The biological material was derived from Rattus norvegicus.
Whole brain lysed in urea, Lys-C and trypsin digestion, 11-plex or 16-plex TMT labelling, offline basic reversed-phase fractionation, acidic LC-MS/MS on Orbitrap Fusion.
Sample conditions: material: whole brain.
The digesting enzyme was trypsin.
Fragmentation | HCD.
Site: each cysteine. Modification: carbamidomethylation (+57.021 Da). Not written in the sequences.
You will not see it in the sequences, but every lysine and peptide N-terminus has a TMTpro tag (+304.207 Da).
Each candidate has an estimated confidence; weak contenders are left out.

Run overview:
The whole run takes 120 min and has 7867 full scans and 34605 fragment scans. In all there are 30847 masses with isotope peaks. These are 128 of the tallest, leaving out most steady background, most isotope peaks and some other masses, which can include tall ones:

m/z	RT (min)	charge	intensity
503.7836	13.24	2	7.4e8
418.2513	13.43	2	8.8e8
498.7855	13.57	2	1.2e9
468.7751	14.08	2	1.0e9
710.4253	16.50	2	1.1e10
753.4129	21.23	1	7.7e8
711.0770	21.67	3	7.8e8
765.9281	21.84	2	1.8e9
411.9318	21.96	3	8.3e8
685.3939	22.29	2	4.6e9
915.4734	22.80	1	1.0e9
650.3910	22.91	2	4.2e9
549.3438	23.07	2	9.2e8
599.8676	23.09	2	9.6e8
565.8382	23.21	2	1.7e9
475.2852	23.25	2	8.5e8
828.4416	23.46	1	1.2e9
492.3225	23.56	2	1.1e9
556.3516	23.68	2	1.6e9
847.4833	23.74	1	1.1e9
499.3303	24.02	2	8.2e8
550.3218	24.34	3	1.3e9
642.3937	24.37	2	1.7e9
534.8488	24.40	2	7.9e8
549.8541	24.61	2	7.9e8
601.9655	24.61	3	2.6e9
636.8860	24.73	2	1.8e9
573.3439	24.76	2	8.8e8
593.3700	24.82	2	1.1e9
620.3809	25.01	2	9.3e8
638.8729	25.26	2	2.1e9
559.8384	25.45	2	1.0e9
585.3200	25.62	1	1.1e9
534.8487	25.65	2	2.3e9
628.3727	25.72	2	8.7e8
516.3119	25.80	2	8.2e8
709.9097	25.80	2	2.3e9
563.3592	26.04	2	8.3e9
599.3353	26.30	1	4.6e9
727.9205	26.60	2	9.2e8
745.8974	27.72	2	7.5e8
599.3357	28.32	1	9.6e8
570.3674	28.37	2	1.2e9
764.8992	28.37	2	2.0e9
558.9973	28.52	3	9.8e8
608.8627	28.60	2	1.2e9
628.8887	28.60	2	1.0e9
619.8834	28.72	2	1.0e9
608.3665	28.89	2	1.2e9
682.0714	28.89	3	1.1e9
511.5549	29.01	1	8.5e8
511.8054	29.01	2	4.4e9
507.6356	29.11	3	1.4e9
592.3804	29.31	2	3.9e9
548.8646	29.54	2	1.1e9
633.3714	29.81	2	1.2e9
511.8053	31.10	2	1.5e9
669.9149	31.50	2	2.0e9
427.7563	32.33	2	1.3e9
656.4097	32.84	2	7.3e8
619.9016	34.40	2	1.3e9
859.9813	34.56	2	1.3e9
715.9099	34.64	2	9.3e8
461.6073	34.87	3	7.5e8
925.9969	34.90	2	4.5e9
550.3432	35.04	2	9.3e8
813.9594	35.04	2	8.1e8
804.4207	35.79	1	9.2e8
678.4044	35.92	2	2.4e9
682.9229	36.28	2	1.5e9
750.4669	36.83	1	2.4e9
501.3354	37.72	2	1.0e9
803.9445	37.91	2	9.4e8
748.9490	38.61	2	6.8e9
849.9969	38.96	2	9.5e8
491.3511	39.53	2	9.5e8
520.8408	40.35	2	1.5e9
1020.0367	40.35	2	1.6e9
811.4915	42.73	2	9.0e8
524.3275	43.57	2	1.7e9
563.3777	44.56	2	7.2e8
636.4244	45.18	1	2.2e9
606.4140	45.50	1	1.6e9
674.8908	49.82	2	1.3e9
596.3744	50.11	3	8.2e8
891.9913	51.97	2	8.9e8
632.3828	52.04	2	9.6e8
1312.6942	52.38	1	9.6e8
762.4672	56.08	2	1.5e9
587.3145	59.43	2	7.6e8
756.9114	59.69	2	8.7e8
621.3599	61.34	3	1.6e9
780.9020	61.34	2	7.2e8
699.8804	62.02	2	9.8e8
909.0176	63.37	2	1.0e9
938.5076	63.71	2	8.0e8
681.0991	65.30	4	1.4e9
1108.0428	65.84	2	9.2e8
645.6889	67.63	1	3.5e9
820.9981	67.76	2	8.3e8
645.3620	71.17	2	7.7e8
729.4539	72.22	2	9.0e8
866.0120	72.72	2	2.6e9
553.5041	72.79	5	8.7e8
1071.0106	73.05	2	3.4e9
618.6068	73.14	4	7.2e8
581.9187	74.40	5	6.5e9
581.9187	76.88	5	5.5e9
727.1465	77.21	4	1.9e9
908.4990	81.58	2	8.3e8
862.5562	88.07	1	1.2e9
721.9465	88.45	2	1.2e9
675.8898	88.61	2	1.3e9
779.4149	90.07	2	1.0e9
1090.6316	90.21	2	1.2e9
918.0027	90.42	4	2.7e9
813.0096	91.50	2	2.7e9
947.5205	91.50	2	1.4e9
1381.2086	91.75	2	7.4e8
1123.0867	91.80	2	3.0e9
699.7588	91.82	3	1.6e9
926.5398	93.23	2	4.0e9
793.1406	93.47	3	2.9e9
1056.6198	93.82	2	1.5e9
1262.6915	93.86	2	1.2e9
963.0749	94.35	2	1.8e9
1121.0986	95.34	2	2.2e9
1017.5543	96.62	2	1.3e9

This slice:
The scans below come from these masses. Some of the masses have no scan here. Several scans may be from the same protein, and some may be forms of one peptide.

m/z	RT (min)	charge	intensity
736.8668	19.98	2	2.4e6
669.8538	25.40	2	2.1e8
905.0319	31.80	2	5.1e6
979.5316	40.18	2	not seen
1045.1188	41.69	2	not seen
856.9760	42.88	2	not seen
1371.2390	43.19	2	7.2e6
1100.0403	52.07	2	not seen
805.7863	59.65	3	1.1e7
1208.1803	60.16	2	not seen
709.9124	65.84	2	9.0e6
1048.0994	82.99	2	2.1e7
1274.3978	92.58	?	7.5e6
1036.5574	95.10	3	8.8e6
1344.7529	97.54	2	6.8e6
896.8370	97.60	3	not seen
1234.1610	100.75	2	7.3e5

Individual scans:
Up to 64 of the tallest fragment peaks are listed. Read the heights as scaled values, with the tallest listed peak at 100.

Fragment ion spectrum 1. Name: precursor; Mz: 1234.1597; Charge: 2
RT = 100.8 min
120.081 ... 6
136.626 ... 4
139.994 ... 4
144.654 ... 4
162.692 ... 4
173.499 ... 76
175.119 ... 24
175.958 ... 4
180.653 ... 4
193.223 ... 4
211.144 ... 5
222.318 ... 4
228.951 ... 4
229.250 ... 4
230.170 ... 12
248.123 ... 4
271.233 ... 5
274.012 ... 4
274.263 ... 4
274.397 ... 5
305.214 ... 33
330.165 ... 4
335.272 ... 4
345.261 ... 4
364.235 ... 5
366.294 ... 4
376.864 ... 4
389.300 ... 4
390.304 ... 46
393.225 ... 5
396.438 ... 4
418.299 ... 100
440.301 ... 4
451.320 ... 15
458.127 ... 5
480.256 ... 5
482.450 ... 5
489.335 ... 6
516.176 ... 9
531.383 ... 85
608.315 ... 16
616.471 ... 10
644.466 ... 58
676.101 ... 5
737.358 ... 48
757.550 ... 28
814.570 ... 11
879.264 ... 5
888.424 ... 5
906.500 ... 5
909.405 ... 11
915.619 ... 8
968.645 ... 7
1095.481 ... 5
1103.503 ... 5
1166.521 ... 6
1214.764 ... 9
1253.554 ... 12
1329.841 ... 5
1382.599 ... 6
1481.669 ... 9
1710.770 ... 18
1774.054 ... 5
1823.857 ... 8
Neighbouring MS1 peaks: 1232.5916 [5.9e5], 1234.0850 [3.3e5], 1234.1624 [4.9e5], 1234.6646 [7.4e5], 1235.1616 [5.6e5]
Marked peaks: 175.119 [y1+ +R], 393.225 [y3+ +AF], 480.256 [y4+ +S], 608.315 [y5+ +Q], 737.358 [y6+ +E], 909.405 [y8+ +GD], 1095.481 [y9+ +W], 1166.521 [y10+ +A], 1253.554 [y11+ +S], 1382.599 [y12+ +E], 1481.669 [y13+ +V], 1710.770 [y16+ +GTA], 1823.857 [y17+ +L], 418.299 [b1+ +I], 531.383 [b2+ +L], 644.466 [b3+ +L], 757.550 [b4+ +L], 814.570 [b5+ +G], 915.619 [b6+ +T], 1214.764 [b9+ +AVE], 968.645 [b7-H2O+], 390.304 [a1+], 616.471 [a3+], 120.081 [imm. F], 305.214 [intact tag]
Top hit: ILLLGTAVESAWGDEQSAFR (0.99)
Source protein: Gap junction alpha-1 protein (Gja1, P08050)

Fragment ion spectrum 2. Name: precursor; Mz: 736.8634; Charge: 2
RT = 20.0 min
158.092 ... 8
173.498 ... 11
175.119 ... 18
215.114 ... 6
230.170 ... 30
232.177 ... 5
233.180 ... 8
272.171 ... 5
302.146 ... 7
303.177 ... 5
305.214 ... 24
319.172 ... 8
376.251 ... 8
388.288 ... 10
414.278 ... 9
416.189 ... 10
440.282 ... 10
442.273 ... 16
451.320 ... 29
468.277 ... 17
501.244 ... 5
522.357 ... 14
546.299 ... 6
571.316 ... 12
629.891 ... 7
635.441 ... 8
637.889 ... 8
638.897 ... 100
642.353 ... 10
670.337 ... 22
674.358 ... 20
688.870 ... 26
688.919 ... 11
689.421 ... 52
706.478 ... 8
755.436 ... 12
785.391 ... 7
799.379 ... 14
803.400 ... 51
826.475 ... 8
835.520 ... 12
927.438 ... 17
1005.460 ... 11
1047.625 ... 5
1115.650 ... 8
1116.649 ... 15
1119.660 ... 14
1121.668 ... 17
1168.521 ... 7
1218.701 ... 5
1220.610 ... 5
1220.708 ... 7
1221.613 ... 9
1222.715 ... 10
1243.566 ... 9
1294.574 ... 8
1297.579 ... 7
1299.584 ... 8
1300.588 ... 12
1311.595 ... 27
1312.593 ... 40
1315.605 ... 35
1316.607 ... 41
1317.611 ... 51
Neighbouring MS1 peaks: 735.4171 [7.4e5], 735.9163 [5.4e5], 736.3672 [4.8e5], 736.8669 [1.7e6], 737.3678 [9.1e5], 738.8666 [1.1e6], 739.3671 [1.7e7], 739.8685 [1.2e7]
Marked peaks: 175.119 [y1+ +R], 319.172 [y3+ +SG], 546.299 [y5+ +LN], 674.358 [y6+ +Q], 803.400 [y7+ +E], 1005.460 [y9+ +SD], 468.277 [b1+ +Y], 670.337 [b3+ +SD], 799.379 [b4+ +E], 927.438 [b5+ +Q], 158.092 [y1-NH3+], 215.114 [y2-NH3+], 302.146 [y3-NH3+], 416.189 [y4-NH3+], 785.391 [y7-H2O+], 440.282 [a1+], 305.214 [intact tag]
Top hit: YSDEQLNSGR (0.90)
Source protein: Adenomatous polyposis coli protein (Apc, P70478)

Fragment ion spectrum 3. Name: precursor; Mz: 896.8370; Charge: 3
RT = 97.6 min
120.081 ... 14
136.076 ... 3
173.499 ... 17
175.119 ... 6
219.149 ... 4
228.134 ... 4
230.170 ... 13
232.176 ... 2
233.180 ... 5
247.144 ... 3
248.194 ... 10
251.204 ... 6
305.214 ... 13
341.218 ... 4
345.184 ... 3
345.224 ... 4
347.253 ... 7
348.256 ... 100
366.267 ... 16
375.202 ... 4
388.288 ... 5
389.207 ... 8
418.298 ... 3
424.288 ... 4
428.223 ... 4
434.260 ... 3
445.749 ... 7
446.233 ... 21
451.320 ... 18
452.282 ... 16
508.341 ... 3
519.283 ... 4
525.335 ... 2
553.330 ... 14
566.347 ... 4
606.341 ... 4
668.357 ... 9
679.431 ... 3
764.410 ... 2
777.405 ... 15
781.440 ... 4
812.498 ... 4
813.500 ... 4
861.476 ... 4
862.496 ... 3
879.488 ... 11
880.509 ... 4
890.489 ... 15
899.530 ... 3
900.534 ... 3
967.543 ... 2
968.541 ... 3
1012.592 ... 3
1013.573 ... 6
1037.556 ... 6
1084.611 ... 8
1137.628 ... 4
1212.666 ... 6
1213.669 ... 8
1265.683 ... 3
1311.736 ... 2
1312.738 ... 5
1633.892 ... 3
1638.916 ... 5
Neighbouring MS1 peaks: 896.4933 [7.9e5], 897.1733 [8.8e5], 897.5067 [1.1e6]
Marked peaks: 175.119 [y1+ +R], 345.224 [y3+ +GL], 812.498 [y8+], 899.530 [y9+ +S], 1013.573 [y10+ +N], 1084.611 [y11+ +A], 1212.666 [y12+ +Q], 1311.736 [y13+ +V], 606.341 [b3+ +SVD], 777.405 [b5+ +NG], 890.489 [b6+ +I], 1037.556 [b7+ +F], 862.496 [a6+], 120.081 [imm. F], 305.214 [intact tag], 900.534 [y9+ isotope], 1213.669 [y12+ isotope]
Top hit: SVDNGIFVQLVQANSPASLVGLR (0.99)
Source protein: Syntenin-1 (Sdcbp, Q9JI92)

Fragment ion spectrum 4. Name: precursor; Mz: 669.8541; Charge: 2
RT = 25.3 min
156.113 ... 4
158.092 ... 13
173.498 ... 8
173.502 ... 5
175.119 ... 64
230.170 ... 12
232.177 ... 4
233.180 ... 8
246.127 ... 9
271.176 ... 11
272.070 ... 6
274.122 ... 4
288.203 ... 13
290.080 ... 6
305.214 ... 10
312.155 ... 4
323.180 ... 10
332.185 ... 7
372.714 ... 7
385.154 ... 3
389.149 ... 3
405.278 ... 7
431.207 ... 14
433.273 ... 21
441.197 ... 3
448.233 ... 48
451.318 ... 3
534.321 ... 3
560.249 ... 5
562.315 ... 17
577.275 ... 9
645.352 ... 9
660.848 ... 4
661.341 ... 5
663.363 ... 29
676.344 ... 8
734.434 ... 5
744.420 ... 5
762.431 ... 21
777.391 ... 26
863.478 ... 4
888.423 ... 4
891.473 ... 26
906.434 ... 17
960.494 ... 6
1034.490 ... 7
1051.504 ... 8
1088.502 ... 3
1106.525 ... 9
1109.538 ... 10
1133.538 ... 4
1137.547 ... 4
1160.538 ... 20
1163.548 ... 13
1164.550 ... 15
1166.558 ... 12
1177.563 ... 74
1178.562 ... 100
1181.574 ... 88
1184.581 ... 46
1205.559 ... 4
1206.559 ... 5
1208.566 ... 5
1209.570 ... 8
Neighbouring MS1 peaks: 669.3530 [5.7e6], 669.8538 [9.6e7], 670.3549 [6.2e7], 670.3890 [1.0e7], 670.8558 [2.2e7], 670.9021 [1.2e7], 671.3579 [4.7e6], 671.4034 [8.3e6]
Marked peaks: 175.119 [y1+ +R], 288.203 [y2+ +L], 448.233 [y3+ +C], 577.275 [y4+ +E], 676.344 [y5+ +V], 777.391 [y6+ +T], 906.434 [y7+ +E], 433.273 [b1+ +Q], 562.315 [b2+ +E], 663.363 [b3+ +T], 762.431 [b4+ +V], 891.473 [b5+ +E], 1051.504 [b6+ +C], 158.092 [y1-NH3+], 271.176 [y2-NH3+], 431.207 [y3-NH3+], 560.249 [y4-NH3+], 888.423 [y7-H2O+], 645.352 [b3-H2O+], 744.420 [b4-H2O+], 405.278 [a1+], 534.321 [a2+], 734.434 [a4+], 863.478 [a5+], 660.848 [precursor-H2O++], 661.341 [precursor-NH3++], 246.127 [internal-CL-CO], 272.070 [internal-EC-H2O], 274.122 [internal-CL], 290.080 [internal-EC], 389.149 [internal-VEC], 305.214 [intact tag]
Top hit: QETVECLR (0.99)
Source protein: Calcium/calmodulin-dependent protein kinase type II subunit gamma (Camk2g, P11730)

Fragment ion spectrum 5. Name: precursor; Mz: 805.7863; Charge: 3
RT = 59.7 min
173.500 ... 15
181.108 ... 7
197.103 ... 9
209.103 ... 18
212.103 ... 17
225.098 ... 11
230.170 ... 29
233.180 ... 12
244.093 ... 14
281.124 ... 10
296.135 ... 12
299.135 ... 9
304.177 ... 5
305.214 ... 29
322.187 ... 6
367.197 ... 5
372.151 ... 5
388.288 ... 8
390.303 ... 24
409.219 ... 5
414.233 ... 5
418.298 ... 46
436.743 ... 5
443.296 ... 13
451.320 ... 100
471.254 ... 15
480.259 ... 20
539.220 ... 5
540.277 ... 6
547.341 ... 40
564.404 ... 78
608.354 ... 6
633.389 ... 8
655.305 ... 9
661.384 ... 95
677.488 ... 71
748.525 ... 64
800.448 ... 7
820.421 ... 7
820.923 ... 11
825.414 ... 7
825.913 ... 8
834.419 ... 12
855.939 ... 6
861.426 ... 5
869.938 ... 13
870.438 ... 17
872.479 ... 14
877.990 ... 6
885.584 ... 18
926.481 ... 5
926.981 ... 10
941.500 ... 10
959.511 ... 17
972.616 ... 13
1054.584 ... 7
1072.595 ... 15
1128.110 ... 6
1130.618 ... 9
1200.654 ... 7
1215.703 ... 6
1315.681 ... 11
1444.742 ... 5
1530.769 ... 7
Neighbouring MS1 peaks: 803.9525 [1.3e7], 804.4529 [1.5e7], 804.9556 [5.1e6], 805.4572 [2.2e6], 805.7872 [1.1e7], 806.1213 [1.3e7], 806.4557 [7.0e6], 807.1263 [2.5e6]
Marked peaks: 451.320 [y1+ +K], 564.404 [y2+ +L], 677.488 [y3+ +L], 748.525 [y4+ +A], 885.584 [y5+ +H], 443.296 [y5++], 972.616 [y6+ +S], 1215.703 [y8+ +DQ], 608.354 [y8++], 877.990 [y13++], 418.298 [b1+ +I], 547.341 [b2+ +E], 661.384 [b3+ +N], 872.479 [b5+ +PN], 959.511 [b6+ +S], 1072.595 [b7+ +L], 1200.654 [b8+ +Q], 1315.681 [b9+ +D], 1530.769 [b11+ +QS], 834.419 [b12++ +H], 869.938 [b13++ +A], 926.481 [b14++ +L], 941.500 [b6-H2O+], 1054.584 [b7-H2O+], 825.414 [b12-H2O++], 825.913 [b12-NH3++], 861.426 [b13-NH3++], 390.303 [a1+], 633.389 [a3+], 181.108 [internal-HA-CO], 197.103 [internal-SH-CO], 209.103 [internal-HA], 212.103 [internal-NP], 225.098 [internal-SH], 244.093 [internal-EN], 281.124 [internal-PNS-H2O], 296.135 [internal-SHA], 299.135 [internal-PNS], 322.187 [internal-HAL], 372.151 [internal-QDQ], 409.219 [internal-SHAL], 540.277 [internal-PNSLQ], 655.305 [internal-PNSLQD], 305.214 [intact tag], 870.438 [b13++ isotope], 926.981 [b14++ isotope]
Top hit: IENPNSLQDQSHALLK (0.99)
Source protein: Ankyrin 2 (Ank2, F1M5N3)

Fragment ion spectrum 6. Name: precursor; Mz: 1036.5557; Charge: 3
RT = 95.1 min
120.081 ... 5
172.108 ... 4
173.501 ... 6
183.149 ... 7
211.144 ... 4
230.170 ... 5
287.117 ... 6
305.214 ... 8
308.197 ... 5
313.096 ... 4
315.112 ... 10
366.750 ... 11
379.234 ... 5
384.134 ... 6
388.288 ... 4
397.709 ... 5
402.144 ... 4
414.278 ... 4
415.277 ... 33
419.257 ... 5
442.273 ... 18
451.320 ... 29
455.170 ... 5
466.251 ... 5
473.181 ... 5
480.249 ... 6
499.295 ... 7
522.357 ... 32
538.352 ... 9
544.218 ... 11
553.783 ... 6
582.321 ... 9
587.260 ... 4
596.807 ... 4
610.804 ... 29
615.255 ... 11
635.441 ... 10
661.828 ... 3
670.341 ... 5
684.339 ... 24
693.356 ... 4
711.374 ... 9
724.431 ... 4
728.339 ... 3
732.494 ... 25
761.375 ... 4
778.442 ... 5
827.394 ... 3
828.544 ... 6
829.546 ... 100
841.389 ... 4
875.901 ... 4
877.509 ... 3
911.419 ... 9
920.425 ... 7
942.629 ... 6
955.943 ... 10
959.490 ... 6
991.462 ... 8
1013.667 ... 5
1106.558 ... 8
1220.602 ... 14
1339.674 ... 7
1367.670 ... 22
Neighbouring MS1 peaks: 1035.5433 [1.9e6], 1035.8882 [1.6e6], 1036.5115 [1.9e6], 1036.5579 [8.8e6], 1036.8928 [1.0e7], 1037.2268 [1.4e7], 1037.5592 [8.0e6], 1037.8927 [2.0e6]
Marked peaks: 451.320 [y1+ +K], 522.357 [y2+ +A], 635.441 [y3+ +I], 732.494 [y4+ +P], 366.750 [y4++], 829.546 [y5+ +P], 415.277 [y5++], 942.629 [y6+ +L], 1013.667 [y7+ +A], 442.273 [b1+ +H], 499.295 [b2+ +G], 711.374 [b4+ +PD], 959.490 [b6+ +TF], 480.249 [b6++], 1106.558 [b7+ +F], 553.783 [b7++], 1220.602 [b8+ +N], 610.804 [b8++], 1367.670 [b9+ +F], 684.339 [b9++], 761.375 [b11++ +PG], 841.389 [b12++ +C], 920.425 [b14++ +SA], 955.943 [b15++ +A], 991.462 [b16++ +A], 397.709 [b5-H2O++], 875.901 [b13-H2O++], 911.419 [b14-H2O++], 414.278 [a1+], 1339.674 [a9+], 183.149 [internal-LP-CO], 211.144 [internal-LP], 308.197 [internal-LPP], 315.112 [internal-PGC], 379.234 [internal-ALPP], 402.144 [internal-PGCS], 473.181 [internal-PGCSA], 544.218 [internal-PGCSAA], 120.081 [imm. F], 305.214 [intact tag]
Top hit: HGPDTFFNFPGCSAAAIALPPIAK (0.99)
Source protein: Neurobeachin (Nbea, A0A8I6AP41)

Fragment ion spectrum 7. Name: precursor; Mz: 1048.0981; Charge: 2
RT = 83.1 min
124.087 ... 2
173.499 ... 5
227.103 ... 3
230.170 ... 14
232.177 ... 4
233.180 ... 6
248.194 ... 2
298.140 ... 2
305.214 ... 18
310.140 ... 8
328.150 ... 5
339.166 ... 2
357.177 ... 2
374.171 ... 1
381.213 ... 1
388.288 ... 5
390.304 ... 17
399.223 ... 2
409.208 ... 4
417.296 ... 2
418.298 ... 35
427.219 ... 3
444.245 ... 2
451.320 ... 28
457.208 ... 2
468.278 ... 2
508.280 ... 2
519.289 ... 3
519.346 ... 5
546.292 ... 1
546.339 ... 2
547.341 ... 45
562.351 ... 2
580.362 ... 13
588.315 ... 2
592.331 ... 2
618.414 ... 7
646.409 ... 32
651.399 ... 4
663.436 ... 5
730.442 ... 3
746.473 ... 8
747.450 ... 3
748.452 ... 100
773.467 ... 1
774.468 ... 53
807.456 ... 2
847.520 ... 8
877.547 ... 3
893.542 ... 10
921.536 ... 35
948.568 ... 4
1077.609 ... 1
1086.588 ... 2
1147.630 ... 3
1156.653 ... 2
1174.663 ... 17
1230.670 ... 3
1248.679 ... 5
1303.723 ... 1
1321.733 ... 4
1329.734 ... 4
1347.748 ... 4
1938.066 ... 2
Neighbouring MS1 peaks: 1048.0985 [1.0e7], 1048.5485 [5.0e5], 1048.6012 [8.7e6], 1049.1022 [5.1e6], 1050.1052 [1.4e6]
Marked peaks: 451.320 [y1+ +K], 580.362 [y2+ +E], 651.399 [y3+ +A], 748.452 [y4+ +P], 847.520 [y5+ +V], 948.568 [y6+ +T], 1077.609 [y7+ +E], 1174.663 [y8+ +P], 1321.733 [y9+ +F], 418.298 [b1+ +I], 547.341 [b2+ +E], 646.409 [b3+ +V], 774.468 [b4+ +Q], 921.536 [b5+ +F], 1147.630 [b7+ +PE], 1248.679 [b8+ +T], 1347.748 [b9+ +V], 562.351 [y2-H2O+], 730.442 [y4-H2O+], 1156.653 [y8-H2O+], 1303.723 [y9-H2O+], 1230.670 [b8-H2O+], 1329.734 [b9-H2O+], 390.304 [a1+], 519.346 [a2+], 618.414 [a3+], 746.473 [a4+], 893.542 [a5+], 227.103 [internal-PE], 298.140 [internal-PAE], 310.140 [internal-PET-H2O], 328.150 [internal-PET], 339.166 [internal-EVQ-H2O], 357.177 [internal-EVQ], 374.171 [internal-FPE], 427.219 [internal-PETV], 305.214 [intact tag]
Top hit: IEVQFPETVPAEK (0.99)
Source protein: Contactin-4 (Cntn4, Q62845)

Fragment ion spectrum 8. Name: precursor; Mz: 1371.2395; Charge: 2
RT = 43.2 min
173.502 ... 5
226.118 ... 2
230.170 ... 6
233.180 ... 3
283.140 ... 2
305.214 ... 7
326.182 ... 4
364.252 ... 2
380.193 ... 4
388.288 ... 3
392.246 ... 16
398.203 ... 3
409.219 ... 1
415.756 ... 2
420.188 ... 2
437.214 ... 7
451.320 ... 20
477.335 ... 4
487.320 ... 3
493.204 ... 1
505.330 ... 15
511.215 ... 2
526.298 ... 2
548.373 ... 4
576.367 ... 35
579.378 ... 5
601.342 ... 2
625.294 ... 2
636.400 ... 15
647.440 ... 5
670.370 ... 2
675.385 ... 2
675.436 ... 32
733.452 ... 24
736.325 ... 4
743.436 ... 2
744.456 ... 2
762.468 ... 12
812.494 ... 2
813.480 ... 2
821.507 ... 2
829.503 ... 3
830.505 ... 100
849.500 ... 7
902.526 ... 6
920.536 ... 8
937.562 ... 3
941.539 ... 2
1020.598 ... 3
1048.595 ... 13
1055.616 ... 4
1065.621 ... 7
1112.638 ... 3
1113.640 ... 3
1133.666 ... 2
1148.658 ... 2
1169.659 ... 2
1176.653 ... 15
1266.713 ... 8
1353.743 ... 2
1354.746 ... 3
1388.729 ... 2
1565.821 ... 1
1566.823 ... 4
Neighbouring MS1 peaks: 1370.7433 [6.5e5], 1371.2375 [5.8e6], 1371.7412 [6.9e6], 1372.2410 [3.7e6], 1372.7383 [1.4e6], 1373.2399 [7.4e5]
Marked peaks: 451.320 [y1+ +K], 579.378 [y2+ +Q], 636.400 [y3+ +G], 733.452 [y4+ +P], 830.505 [y5+ +P], 1055.616 [y7+ +PQ], 1112.638 [y8+ +G], 1169.659 [y9+ +G], 1266.713 [y10+ +P], 1353.743 [y11+ +S], 1565.821 [y13+ +PD], 392.246 [b1+ +S], 505.330 [b2+ +L], 576.367 [b3+ +A], 675.436 [b4+ +V], 762.468 [b5+ +S], 849.500 [b6+ +S], 920.536 [b7+ +A], 1048.595 [b8+ +Q], 1176.653 [b9+ +Q], 1388.729 [b11+ +PD], 813.480 [y5-NH3+], 941.539 [y6-NH3+], 487.320 [b2-H2O+], 744.456 [b5-H2O+], 902.526 [b7-H2O+], 364.252 [a1+], 477.335 [a2+], 548.373 [a3+], 647.440 [a4+], 821.507 [a6+], 1020.598 [a8+], 1148.658 [a9+], 226.118 [internal-QP], 283.140 [internal-GPQ], 380.193 [internal-GPQP], 437.214 [internal-PGGPQ], 511.215 [internal-PDSPGG], 305.214 [intact tag], 1113.640 [y8+ isotope], 1354.746 [y11+ isotope]
Top hit: SLAVSSAQQPDSPGGPQPPGQK (0.99)
Source protein: Intracellular hyaluronan-binding protein 4 (Habp4, A1L1K8)

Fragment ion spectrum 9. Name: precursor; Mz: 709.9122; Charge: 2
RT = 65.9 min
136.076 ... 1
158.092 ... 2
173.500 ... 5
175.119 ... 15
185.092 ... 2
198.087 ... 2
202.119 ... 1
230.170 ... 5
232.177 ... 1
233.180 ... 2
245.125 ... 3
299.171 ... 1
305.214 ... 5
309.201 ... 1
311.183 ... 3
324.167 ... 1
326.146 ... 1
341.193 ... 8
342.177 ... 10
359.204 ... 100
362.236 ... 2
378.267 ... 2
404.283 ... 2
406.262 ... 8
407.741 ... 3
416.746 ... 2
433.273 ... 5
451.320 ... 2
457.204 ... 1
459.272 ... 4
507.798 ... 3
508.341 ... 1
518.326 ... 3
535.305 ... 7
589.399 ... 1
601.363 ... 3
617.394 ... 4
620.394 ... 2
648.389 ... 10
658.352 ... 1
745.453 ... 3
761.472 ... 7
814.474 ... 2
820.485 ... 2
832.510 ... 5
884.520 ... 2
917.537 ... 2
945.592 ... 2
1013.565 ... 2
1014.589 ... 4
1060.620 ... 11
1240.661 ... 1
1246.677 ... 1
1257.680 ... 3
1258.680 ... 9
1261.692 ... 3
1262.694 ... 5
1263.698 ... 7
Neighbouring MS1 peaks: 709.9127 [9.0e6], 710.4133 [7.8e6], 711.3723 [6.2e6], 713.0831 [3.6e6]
Marked peaks: 175.119 [y1+ +R], 359.204 [y3+ +PS], 658.352 [y6+ +ALD], 884.520 [y8+ +LL], 1013.565 [y9+ +E], 406.262 [b1+ +T], 535.305 [b2+ +E], 648.389 [b3+ +L], 761.472 [b4+ +L], 832.510 [b5+ +A], 945.592 [b6+ +L], 1060.620 [b7+ +D], 158.092 [y1-NH3+], 245.125 [y2-NH3+], 341.193 [y3-H2O+], 342.177 [y3-NH3+], 457.204 [y4-NH3+], 378.267 [a1+], 620.394 [a3+], 185.092 [internal-PS], 305.214 [intact tag]
Top hit: TELLALDPSR (0.99)
Source protein: Alkaline phosphatase, tissue-nonspecific isozyme (Alpl, P08289)

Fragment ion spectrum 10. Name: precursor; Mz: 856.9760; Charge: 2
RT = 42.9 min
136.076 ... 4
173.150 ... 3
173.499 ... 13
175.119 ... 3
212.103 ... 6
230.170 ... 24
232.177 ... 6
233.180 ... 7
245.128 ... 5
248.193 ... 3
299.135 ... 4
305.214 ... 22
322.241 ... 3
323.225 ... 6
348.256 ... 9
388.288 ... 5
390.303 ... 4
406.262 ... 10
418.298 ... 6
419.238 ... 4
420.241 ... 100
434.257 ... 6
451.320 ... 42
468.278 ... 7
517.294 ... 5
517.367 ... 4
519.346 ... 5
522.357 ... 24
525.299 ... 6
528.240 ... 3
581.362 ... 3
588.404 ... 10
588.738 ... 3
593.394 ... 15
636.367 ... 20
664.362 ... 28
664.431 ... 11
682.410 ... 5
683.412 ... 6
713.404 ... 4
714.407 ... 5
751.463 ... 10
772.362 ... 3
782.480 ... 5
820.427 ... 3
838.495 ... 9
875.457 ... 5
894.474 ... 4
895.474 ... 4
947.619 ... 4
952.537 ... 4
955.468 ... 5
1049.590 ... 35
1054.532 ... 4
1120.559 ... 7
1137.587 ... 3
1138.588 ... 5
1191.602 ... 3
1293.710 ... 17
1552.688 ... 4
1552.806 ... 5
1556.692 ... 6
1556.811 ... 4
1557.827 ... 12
Marked peaks: 451.320 [y1+ +K], 522.357 [y2+ +A], 593.394 [y3+ +A], 664.431 [y4+ +A], 751.463 [y5+ +S], 838.495 [y6+ +S], 952.537 [y7+ +N], 1049.590 [y8+ +P], 525.299 [y8++], 1293.710 [y10+ +PF], 420.241 [b1+ +D], 517.294 [b2+ +P], 664.362 [b3+ +F], 875.457 [b5+ +PN], 1120.559 [b8+ +SSA], 1191.602 [b9+ +A], 636.367 [a3+], 212.103 [internal-PN], 245.128 [internal-PF], 299.135 [internal-PNS], 528.240 [internal-PNSSAA], 305.214 [intact tag]
Top hit: DPFPNSSAAAK (0.99)
Source protein: Disintegrin and metalloproteinase domain-containing protein 17 (Adam17, Q9Z1K9)

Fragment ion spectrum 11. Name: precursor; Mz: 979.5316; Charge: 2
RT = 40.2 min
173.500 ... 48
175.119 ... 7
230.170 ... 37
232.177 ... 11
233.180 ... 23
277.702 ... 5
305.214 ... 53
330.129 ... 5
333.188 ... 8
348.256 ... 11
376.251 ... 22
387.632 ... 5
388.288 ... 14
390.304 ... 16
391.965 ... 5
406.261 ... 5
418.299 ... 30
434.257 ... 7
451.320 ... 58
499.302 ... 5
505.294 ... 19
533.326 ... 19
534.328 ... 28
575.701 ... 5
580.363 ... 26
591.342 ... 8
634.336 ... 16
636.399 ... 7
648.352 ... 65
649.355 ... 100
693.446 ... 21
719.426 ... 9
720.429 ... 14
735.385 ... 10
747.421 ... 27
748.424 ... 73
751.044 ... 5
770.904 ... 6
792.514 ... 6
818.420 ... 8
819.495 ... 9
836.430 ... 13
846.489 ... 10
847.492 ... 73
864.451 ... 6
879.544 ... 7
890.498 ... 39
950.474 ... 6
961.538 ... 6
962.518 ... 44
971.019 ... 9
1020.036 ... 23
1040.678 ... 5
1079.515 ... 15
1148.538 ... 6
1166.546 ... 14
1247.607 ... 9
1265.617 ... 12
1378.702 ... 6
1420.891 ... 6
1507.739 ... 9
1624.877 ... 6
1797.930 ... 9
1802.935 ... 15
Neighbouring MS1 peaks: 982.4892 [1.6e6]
Marked peaks: 451.320 [y1+ +K], 580.363 [y2+ +E], 693.446 [y3+ +L], 792.514 [y4+ +V], 879.544 [y5+ +S], 376.251 [b1+ +A], 505.294 [b2+ +E], 634.336 [b3+ +E], 735.385 [b4+ +T], 836.430 [b5+ +T], 950.474 [b6+ +N], 1079.515 [b7+ +E], 1166.546 [b8+ +S], 1265.617 [b9+ +V], 1378.702 [b10+ +L], 1507.739 [b11+ +E], 818.420 [b5-H2O+], 1148.538 [b8-H2O+], 1247.607 [b9-H2O+], 348.256 [a1+], 971.019 [precursor-NH3++], 305.214 [intact tag]
Top hit: AEETTNESVLEK (0.99)
Source protein: Nuclear autoantigenic sperm protein (Nasp, Q66HD3)

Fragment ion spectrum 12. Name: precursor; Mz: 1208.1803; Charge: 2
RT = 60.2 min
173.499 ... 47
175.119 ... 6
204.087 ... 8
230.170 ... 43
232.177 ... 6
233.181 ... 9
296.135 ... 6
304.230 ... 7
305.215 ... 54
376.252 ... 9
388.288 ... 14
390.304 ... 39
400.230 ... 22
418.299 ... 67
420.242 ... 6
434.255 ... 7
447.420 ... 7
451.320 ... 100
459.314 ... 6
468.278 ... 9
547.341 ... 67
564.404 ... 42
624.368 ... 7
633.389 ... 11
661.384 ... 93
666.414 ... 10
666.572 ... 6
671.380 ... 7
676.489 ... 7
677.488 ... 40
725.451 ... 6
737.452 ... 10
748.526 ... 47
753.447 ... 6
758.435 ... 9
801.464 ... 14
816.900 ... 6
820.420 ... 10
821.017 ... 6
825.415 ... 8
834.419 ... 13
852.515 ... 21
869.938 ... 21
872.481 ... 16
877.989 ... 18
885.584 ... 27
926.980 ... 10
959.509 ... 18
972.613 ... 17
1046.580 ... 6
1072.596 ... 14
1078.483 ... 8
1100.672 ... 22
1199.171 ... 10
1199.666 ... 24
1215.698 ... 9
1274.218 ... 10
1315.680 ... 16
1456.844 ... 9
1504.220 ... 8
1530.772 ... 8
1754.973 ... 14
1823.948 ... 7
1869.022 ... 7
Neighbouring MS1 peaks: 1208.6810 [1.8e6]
Same neutral mass as scan 5, in a different charge state. Shared peaks include that scan's y1+, y2+, y3+, y4+, y5+, y6+, y8+ and y13++.
Marked peaks: 451.320 [y1+ +K], 564.404 [y2+ +L], 677.488 [y3+ +L], 748.526 [y4+ +A], 885.584 [y5+ +H], 972.613 [y6+ +S], 1100.672 [y7+ +Q], 1215.698 [y8+ +D], 1456.844 [y10+ +LQ], 1754.973 [y13+ +PNS], 877.989 [y13++], 1869.022 [y14+ +N], 418.299 [b1+ +I], 547.341 [b2+ +E], 661.384 [b3+ +N], 758.435 [b4+ +P], 872.481 [b5+ +N], 959.509 [b6+ +S], 1072.596 [b7+ +L], 1315.680 [b9+ +QD], 1530.772 [b11+ +QS], 834.419 [b12++ +H], 869.938 [b13++ +A], 825.415 [b12-H2O++], 390.304 [a1+], 633.389 [a3+], 1199.171 [precursor-H2O++], 1199.666 [precursor-NH3++], 296.135 [internal-SHA], 305.215 [intact tag]
Top hit: IENPNSLQDQSHALLK (0.99)
Source protein: Ankyrin 2 (Ank2, F1M5N3)

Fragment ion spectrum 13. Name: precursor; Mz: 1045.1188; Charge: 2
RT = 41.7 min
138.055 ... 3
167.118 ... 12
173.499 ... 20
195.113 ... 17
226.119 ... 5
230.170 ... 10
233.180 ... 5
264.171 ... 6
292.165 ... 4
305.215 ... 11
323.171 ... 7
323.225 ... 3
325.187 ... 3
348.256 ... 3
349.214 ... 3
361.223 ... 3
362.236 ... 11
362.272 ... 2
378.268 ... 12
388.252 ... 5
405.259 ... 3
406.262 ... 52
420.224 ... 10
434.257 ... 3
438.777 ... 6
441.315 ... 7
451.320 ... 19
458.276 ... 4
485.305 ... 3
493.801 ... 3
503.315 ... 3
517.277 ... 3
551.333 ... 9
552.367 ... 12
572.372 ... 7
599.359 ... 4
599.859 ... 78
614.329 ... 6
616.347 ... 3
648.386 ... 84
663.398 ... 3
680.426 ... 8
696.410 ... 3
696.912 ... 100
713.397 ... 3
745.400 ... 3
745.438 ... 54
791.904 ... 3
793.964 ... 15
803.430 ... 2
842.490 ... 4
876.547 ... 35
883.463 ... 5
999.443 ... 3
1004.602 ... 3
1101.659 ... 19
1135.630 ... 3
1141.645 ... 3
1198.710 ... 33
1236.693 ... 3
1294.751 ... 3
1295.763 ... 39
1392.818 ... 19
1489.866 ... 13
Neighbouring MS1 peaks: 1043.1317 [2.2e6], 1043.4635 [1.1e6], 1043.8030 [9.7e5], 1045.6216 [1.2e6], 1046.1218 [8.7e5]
Marked peaks: 451.320 [y1+ +K], 552.367 [y2+ +T], 680.426 [y3+ +Q], 876.547 [y5+ +PV], 1004.602 [y6+ +Q], 1101.659 [y7+ +P], 551.333 [y7++], 1198.710 [y8+ +P], 599.859 [y8++], 1295.763 [y9+ +P], 648.386 [y9++], 1392.818 [y10+ +P], 696.912 [y10++], 1489.866 [y11+ +P], 745.438 [y11++], 793.964 [y12++ +P], 842.490 [y13++ +P], 406.262 [b1+ +T], 503.315 [b2+ +P], 663.398 [y3-NH3+], 485.305 [b2-H2O+], 378.268 [a1+], 572.372 [a3+], 167.118 [internal-PP-CO], 195.113 [internal-PP], 226.119 [internal-PQ], 292.165 [internal-PPP], 323.171 [internal-PPQ], 325.187 [internal-QPV], 420.224 [internal-PPPQ], 517.277 [internal-PPPPQ], 614.329 [internal-PPPPPQ], 616.347 [internal-PPPQPV], 305.215 [intact tag]
Top hit: TPPPPPPPQPVQTK (0.99)
Source protein: Adenomatous polyposis coli protein (Apc, P70478)

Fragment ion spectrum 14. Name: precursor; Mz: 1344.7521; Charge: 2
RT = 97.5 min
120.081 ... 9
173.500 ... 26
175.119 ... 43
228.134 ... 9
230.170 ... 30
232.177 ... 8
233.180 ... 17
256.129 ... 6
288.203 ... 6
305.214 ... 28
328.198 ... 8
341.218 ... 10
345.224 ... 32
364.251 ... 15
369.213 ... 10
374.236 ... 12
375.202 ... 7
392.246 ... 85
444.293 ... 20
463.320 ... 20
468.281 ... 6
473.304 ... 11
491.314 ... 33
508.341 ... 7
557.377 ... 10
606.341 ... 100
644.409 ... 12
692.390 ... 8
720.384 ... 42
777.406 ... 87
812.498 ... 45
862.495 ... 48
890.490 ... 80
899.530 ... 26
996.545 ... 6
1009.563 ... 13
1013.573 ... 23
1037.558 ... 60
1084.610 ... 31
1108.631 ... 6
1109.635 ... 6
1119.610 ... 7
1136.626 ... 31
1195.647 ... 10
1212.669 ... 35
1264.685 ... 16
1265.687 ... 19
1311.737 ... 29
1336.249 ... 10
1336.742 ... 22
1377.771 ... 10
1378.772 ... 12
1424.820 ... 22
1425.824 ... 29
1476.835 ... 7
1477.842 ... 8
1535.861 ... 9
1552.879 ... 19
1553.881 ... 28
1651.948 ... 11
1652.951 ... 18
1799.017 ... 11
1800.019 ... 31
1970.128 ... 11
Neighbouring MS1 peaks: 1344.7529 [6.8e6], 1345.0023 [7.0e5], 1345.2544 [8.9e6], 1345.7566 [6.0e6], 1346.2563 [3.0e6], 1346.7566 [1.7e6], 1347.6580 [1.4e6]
The same neutral mass as scan 3, in a different charge state and at about the same time. Recurring here: that scan's y1+, y3+, y8+, y9+, y10+, y11+, y12+ and y13+.
Marked peaks: 175.119 [y1+ +R], 288.203 [y2+ +L], 345.224 [y3+ +G], 444.293 [y4+ +V], 557.377 [y5+ +L], 644.409 [y6+ +S], 812.498 [y8+ +PA], 899.530 [y9+ +S], 1013.573 [y10+ +N], 1084.610 [y11+ +A], 1212.669 [y12+ +Q], 1311.737 [y13+ +V], 1424.820 [y14+ +L], 1552.879 [y15+ +Q], 1651.948 [y16+ +V], 1799.017 [y17+ +F], 392.246 [b1+ +S], 491.314 [b2+ +V], 606.341 [b3+ +D], 720.384 [b4+ +N], 777.406 [b5+ +G], 890.490 [b6+ +I], 1037.558 [b7+ +F], 1136.626 [b8+ +V], 1264.685 [b9+ +Q], 1377.771 [b10+ +L], 1476.835 [b11+ +V], 328.198 [y3-NH3+], 996.545 [y10-NH3+], 1195.647 [y12-NH3+], 1535.861 [y15-NH3+], 473.304 [b2-H2O+], 1119.610 [b8-NH3+], 364.251 [a1+], 463.320 [a2+], 692.390 [a4+], 862.495 [a6+], 1009.563 [a7+], 1108.631 [a8+], 1336.249 [precursor-NH3++], 228.134 [internal-VQ], 256.129 [internal-SPA], 341.218 [internal-VQL], 369.213 [internal-PASL], 375.202 [internal-FVQ], 468.281 [internal-PASLV], 120.081 [imm. F], 305.214 [intact tag], 1109.635 [a8+ isotope], 1265.687 [b9+ isotope], 1336.742 [precursor-NH3++ isotope], 1378.772 [b10+ isotope], 1425.824 [y14+ isotope], 1477.842 [b11+ isotope], 1553.881 [y15+ isotope], 1652.951 [y16+ isotope]
Top hit: SVDNGIFVQLVQANSPASLVGLR (0.99)
Source protein: Syntenin-1 (Sdcbp, Q9JI92)

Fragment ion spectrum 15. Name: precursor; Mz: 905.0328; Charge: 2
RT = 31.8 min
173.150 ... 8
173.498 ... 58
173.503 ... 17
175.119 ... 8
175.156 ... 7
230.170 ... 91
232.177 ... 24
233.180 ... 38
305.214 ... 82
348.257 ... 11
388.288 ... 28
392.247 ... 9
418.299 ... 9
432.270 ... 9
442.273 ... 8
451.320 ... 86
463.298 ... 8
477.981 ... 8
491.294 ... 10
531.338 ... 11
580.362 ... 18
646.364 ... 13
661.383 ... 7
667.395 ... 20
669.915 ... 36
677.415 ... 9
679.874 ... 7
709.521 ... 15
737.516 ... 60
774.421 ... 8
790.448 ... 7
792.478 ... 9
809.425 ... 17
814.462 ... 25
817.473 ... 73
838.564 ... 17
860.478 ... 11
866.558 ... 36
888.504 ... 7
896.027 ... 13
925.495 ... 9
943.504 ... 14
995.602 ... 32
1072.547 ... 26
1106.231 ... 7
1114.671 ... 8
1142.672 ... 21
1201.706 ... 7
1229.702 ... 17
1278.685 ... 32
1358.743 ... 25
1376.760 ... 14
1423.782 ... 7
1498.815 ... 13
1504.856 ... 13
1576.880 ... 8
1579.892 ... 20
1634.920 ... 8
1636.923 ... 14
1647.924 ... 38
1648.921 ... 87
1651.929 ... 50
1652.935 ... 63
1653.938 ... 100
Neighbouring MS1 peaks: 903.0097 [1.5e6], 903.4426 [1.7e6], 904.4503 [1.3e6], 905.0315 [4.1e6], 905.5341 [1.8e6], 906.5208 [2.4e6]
Marked peaks: 451.320 [y1+ +K], 580.362 [y2+ +E], 667.395 [y3+ +S], 814.462 [y4+ +F], 943.504 [y5+ +E], 1072.547 [y6+ +E], 737.516 [b1+ +K], 866.558 [b2+ +E], 995.602 [b3+ +E], 1142.672 [b4+ +F], 1229.702 [b5+ +S], 1358.743 [b6+ +E], 679.874 [b6++], 925.495 [y5-H2O+], 709.521 [a1+], 838.564 [a2+], 1114.671 [a4+], 1201.706 [a5+], 896.027 [precursor-H2O++], 305.214 [intact tag]
Top hit: KEEFSEK (0.99)
Source protein: Early endosome antigen 1 (Eea1, A0A8I6AIN6)

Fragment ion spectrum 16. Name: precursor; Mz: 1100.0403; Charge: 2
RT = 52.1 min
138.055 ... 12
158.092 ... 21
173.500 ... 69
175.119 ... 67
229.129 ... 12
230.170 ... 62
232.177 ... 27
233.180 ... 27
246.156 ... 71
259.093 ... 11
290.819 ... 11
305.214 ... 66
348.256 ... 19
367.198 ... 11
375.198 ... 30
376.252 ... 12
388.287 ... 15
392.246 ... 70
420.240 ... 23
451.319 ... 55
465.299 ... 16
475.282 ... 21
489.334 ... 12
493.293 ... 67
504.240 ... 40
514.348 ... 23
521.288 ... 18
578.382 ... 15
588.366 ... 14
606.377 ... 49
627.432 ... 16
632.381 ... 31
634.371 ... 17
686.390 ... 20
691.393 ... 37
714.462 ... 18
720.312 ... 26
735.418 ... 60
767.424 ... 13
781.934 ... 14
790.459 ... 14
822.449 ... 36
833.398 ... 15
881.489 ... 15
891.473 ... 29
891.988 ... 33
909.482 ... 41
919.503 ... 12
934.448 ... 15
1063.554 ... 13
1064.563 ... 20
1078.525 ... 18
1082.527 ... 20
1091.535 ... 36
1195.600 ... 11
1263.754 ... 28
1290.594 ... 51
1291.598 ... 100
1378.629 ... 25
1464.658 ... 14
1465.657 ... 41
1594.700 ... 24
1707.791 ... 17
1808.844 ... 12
Marked peaks: 175.119 [y1+ +R], 246.156 [y2+ +A], 375.198 [y3+ +E], 504.240 [y4+ +E], 720.312 [y6+ +SE], 833.398 [y7+ +L], 934.448 [y8+ +T], 1290.594 [y12+], 1464.658 [y14+ +SS], 392.246 [b1+ +S], 493.293 [b2+ +T], 606.377 [b3+ +L], 735.418 [b4+ +E], 822.449 [b5+ +S], 909.482 [b6+ +S], 1063.554 [b8+ +PG], 158.092 [y1-NH3+], 229.129 [y2-NH3+], 475.282 [b2-H2O+], 588.366 [b3-H2O+], 891.473 [b6-H2O+], 465.299 [a2+], 578.382 [a3+], 881.489 [a6+], 1091.535 [precursor-NH3++], 259.093 [internal-EE], 305.214 [intact tag]
Top hit: STLESSPGMATLSEEEAR (0.99)
Source protein: Calcitonin (Calca, P01257)

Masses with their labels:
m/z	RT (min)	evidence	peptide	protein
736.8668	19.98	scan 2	YSDEQLNSGR	Apc
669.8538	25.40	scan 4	QETVECLR	Camk2g
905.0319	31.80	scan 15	KEEFSEK	Eea1
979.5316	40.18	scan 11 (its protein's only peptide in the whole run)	AEETTNESVLEK	Nasp (rests on one peptide)
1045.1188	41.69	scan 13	TPPPPPPPQPVQTK	Apc
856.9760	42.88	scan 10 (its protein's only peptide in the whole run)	DPFPNSSAAAK	Adam17 (rests on one peptide)
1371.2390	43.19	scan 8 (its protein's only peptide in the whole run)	SLAVSSAQQPDSPGGPQPPGQK	Habp4 (rests on one peptide)
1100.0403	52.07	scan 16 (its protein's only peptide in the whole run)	STLESSPGMATLSEEEAR	Calca (rests on one peptide)
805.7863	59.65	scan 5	IENPNSLQDQSHALLK	Ank2
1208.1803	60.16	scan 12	IENPNSLQDQSHALLK	Ank2
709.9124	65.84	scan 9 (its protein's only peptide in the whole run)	TELLALDPSR	Alpl (rests on one peptide)
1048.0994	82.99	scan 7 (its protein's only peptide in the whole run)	IEVQFPETVPAEK	Cntn4 (rests on one peptide)
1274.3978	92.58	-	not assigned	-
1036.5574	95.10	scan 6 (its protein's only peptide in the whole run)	HGPDTFFNFPGCSAAAIALPPIAK	Nbea (rests on one peptide)
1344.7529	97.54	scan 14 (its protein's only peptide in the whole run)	SVDNGIFVQLVQANSPASLVGLR	Sdcbp (rests on one peptide)
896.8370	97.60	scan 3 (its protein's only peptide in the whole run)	SVDNGIFVQLVQANSPASLVGLR	Sdcbp (rests on one peptide)
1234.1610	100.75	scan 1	ILLLGTAVESAWGDEQSAFR	Gja1

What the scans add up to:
- Scans 2 and 13: 2 peptides of Adenomatous polyposis coli protein (Apc, P70478). These scans cover residues 1029-1038 and 1435-1448 of its 2842 residues.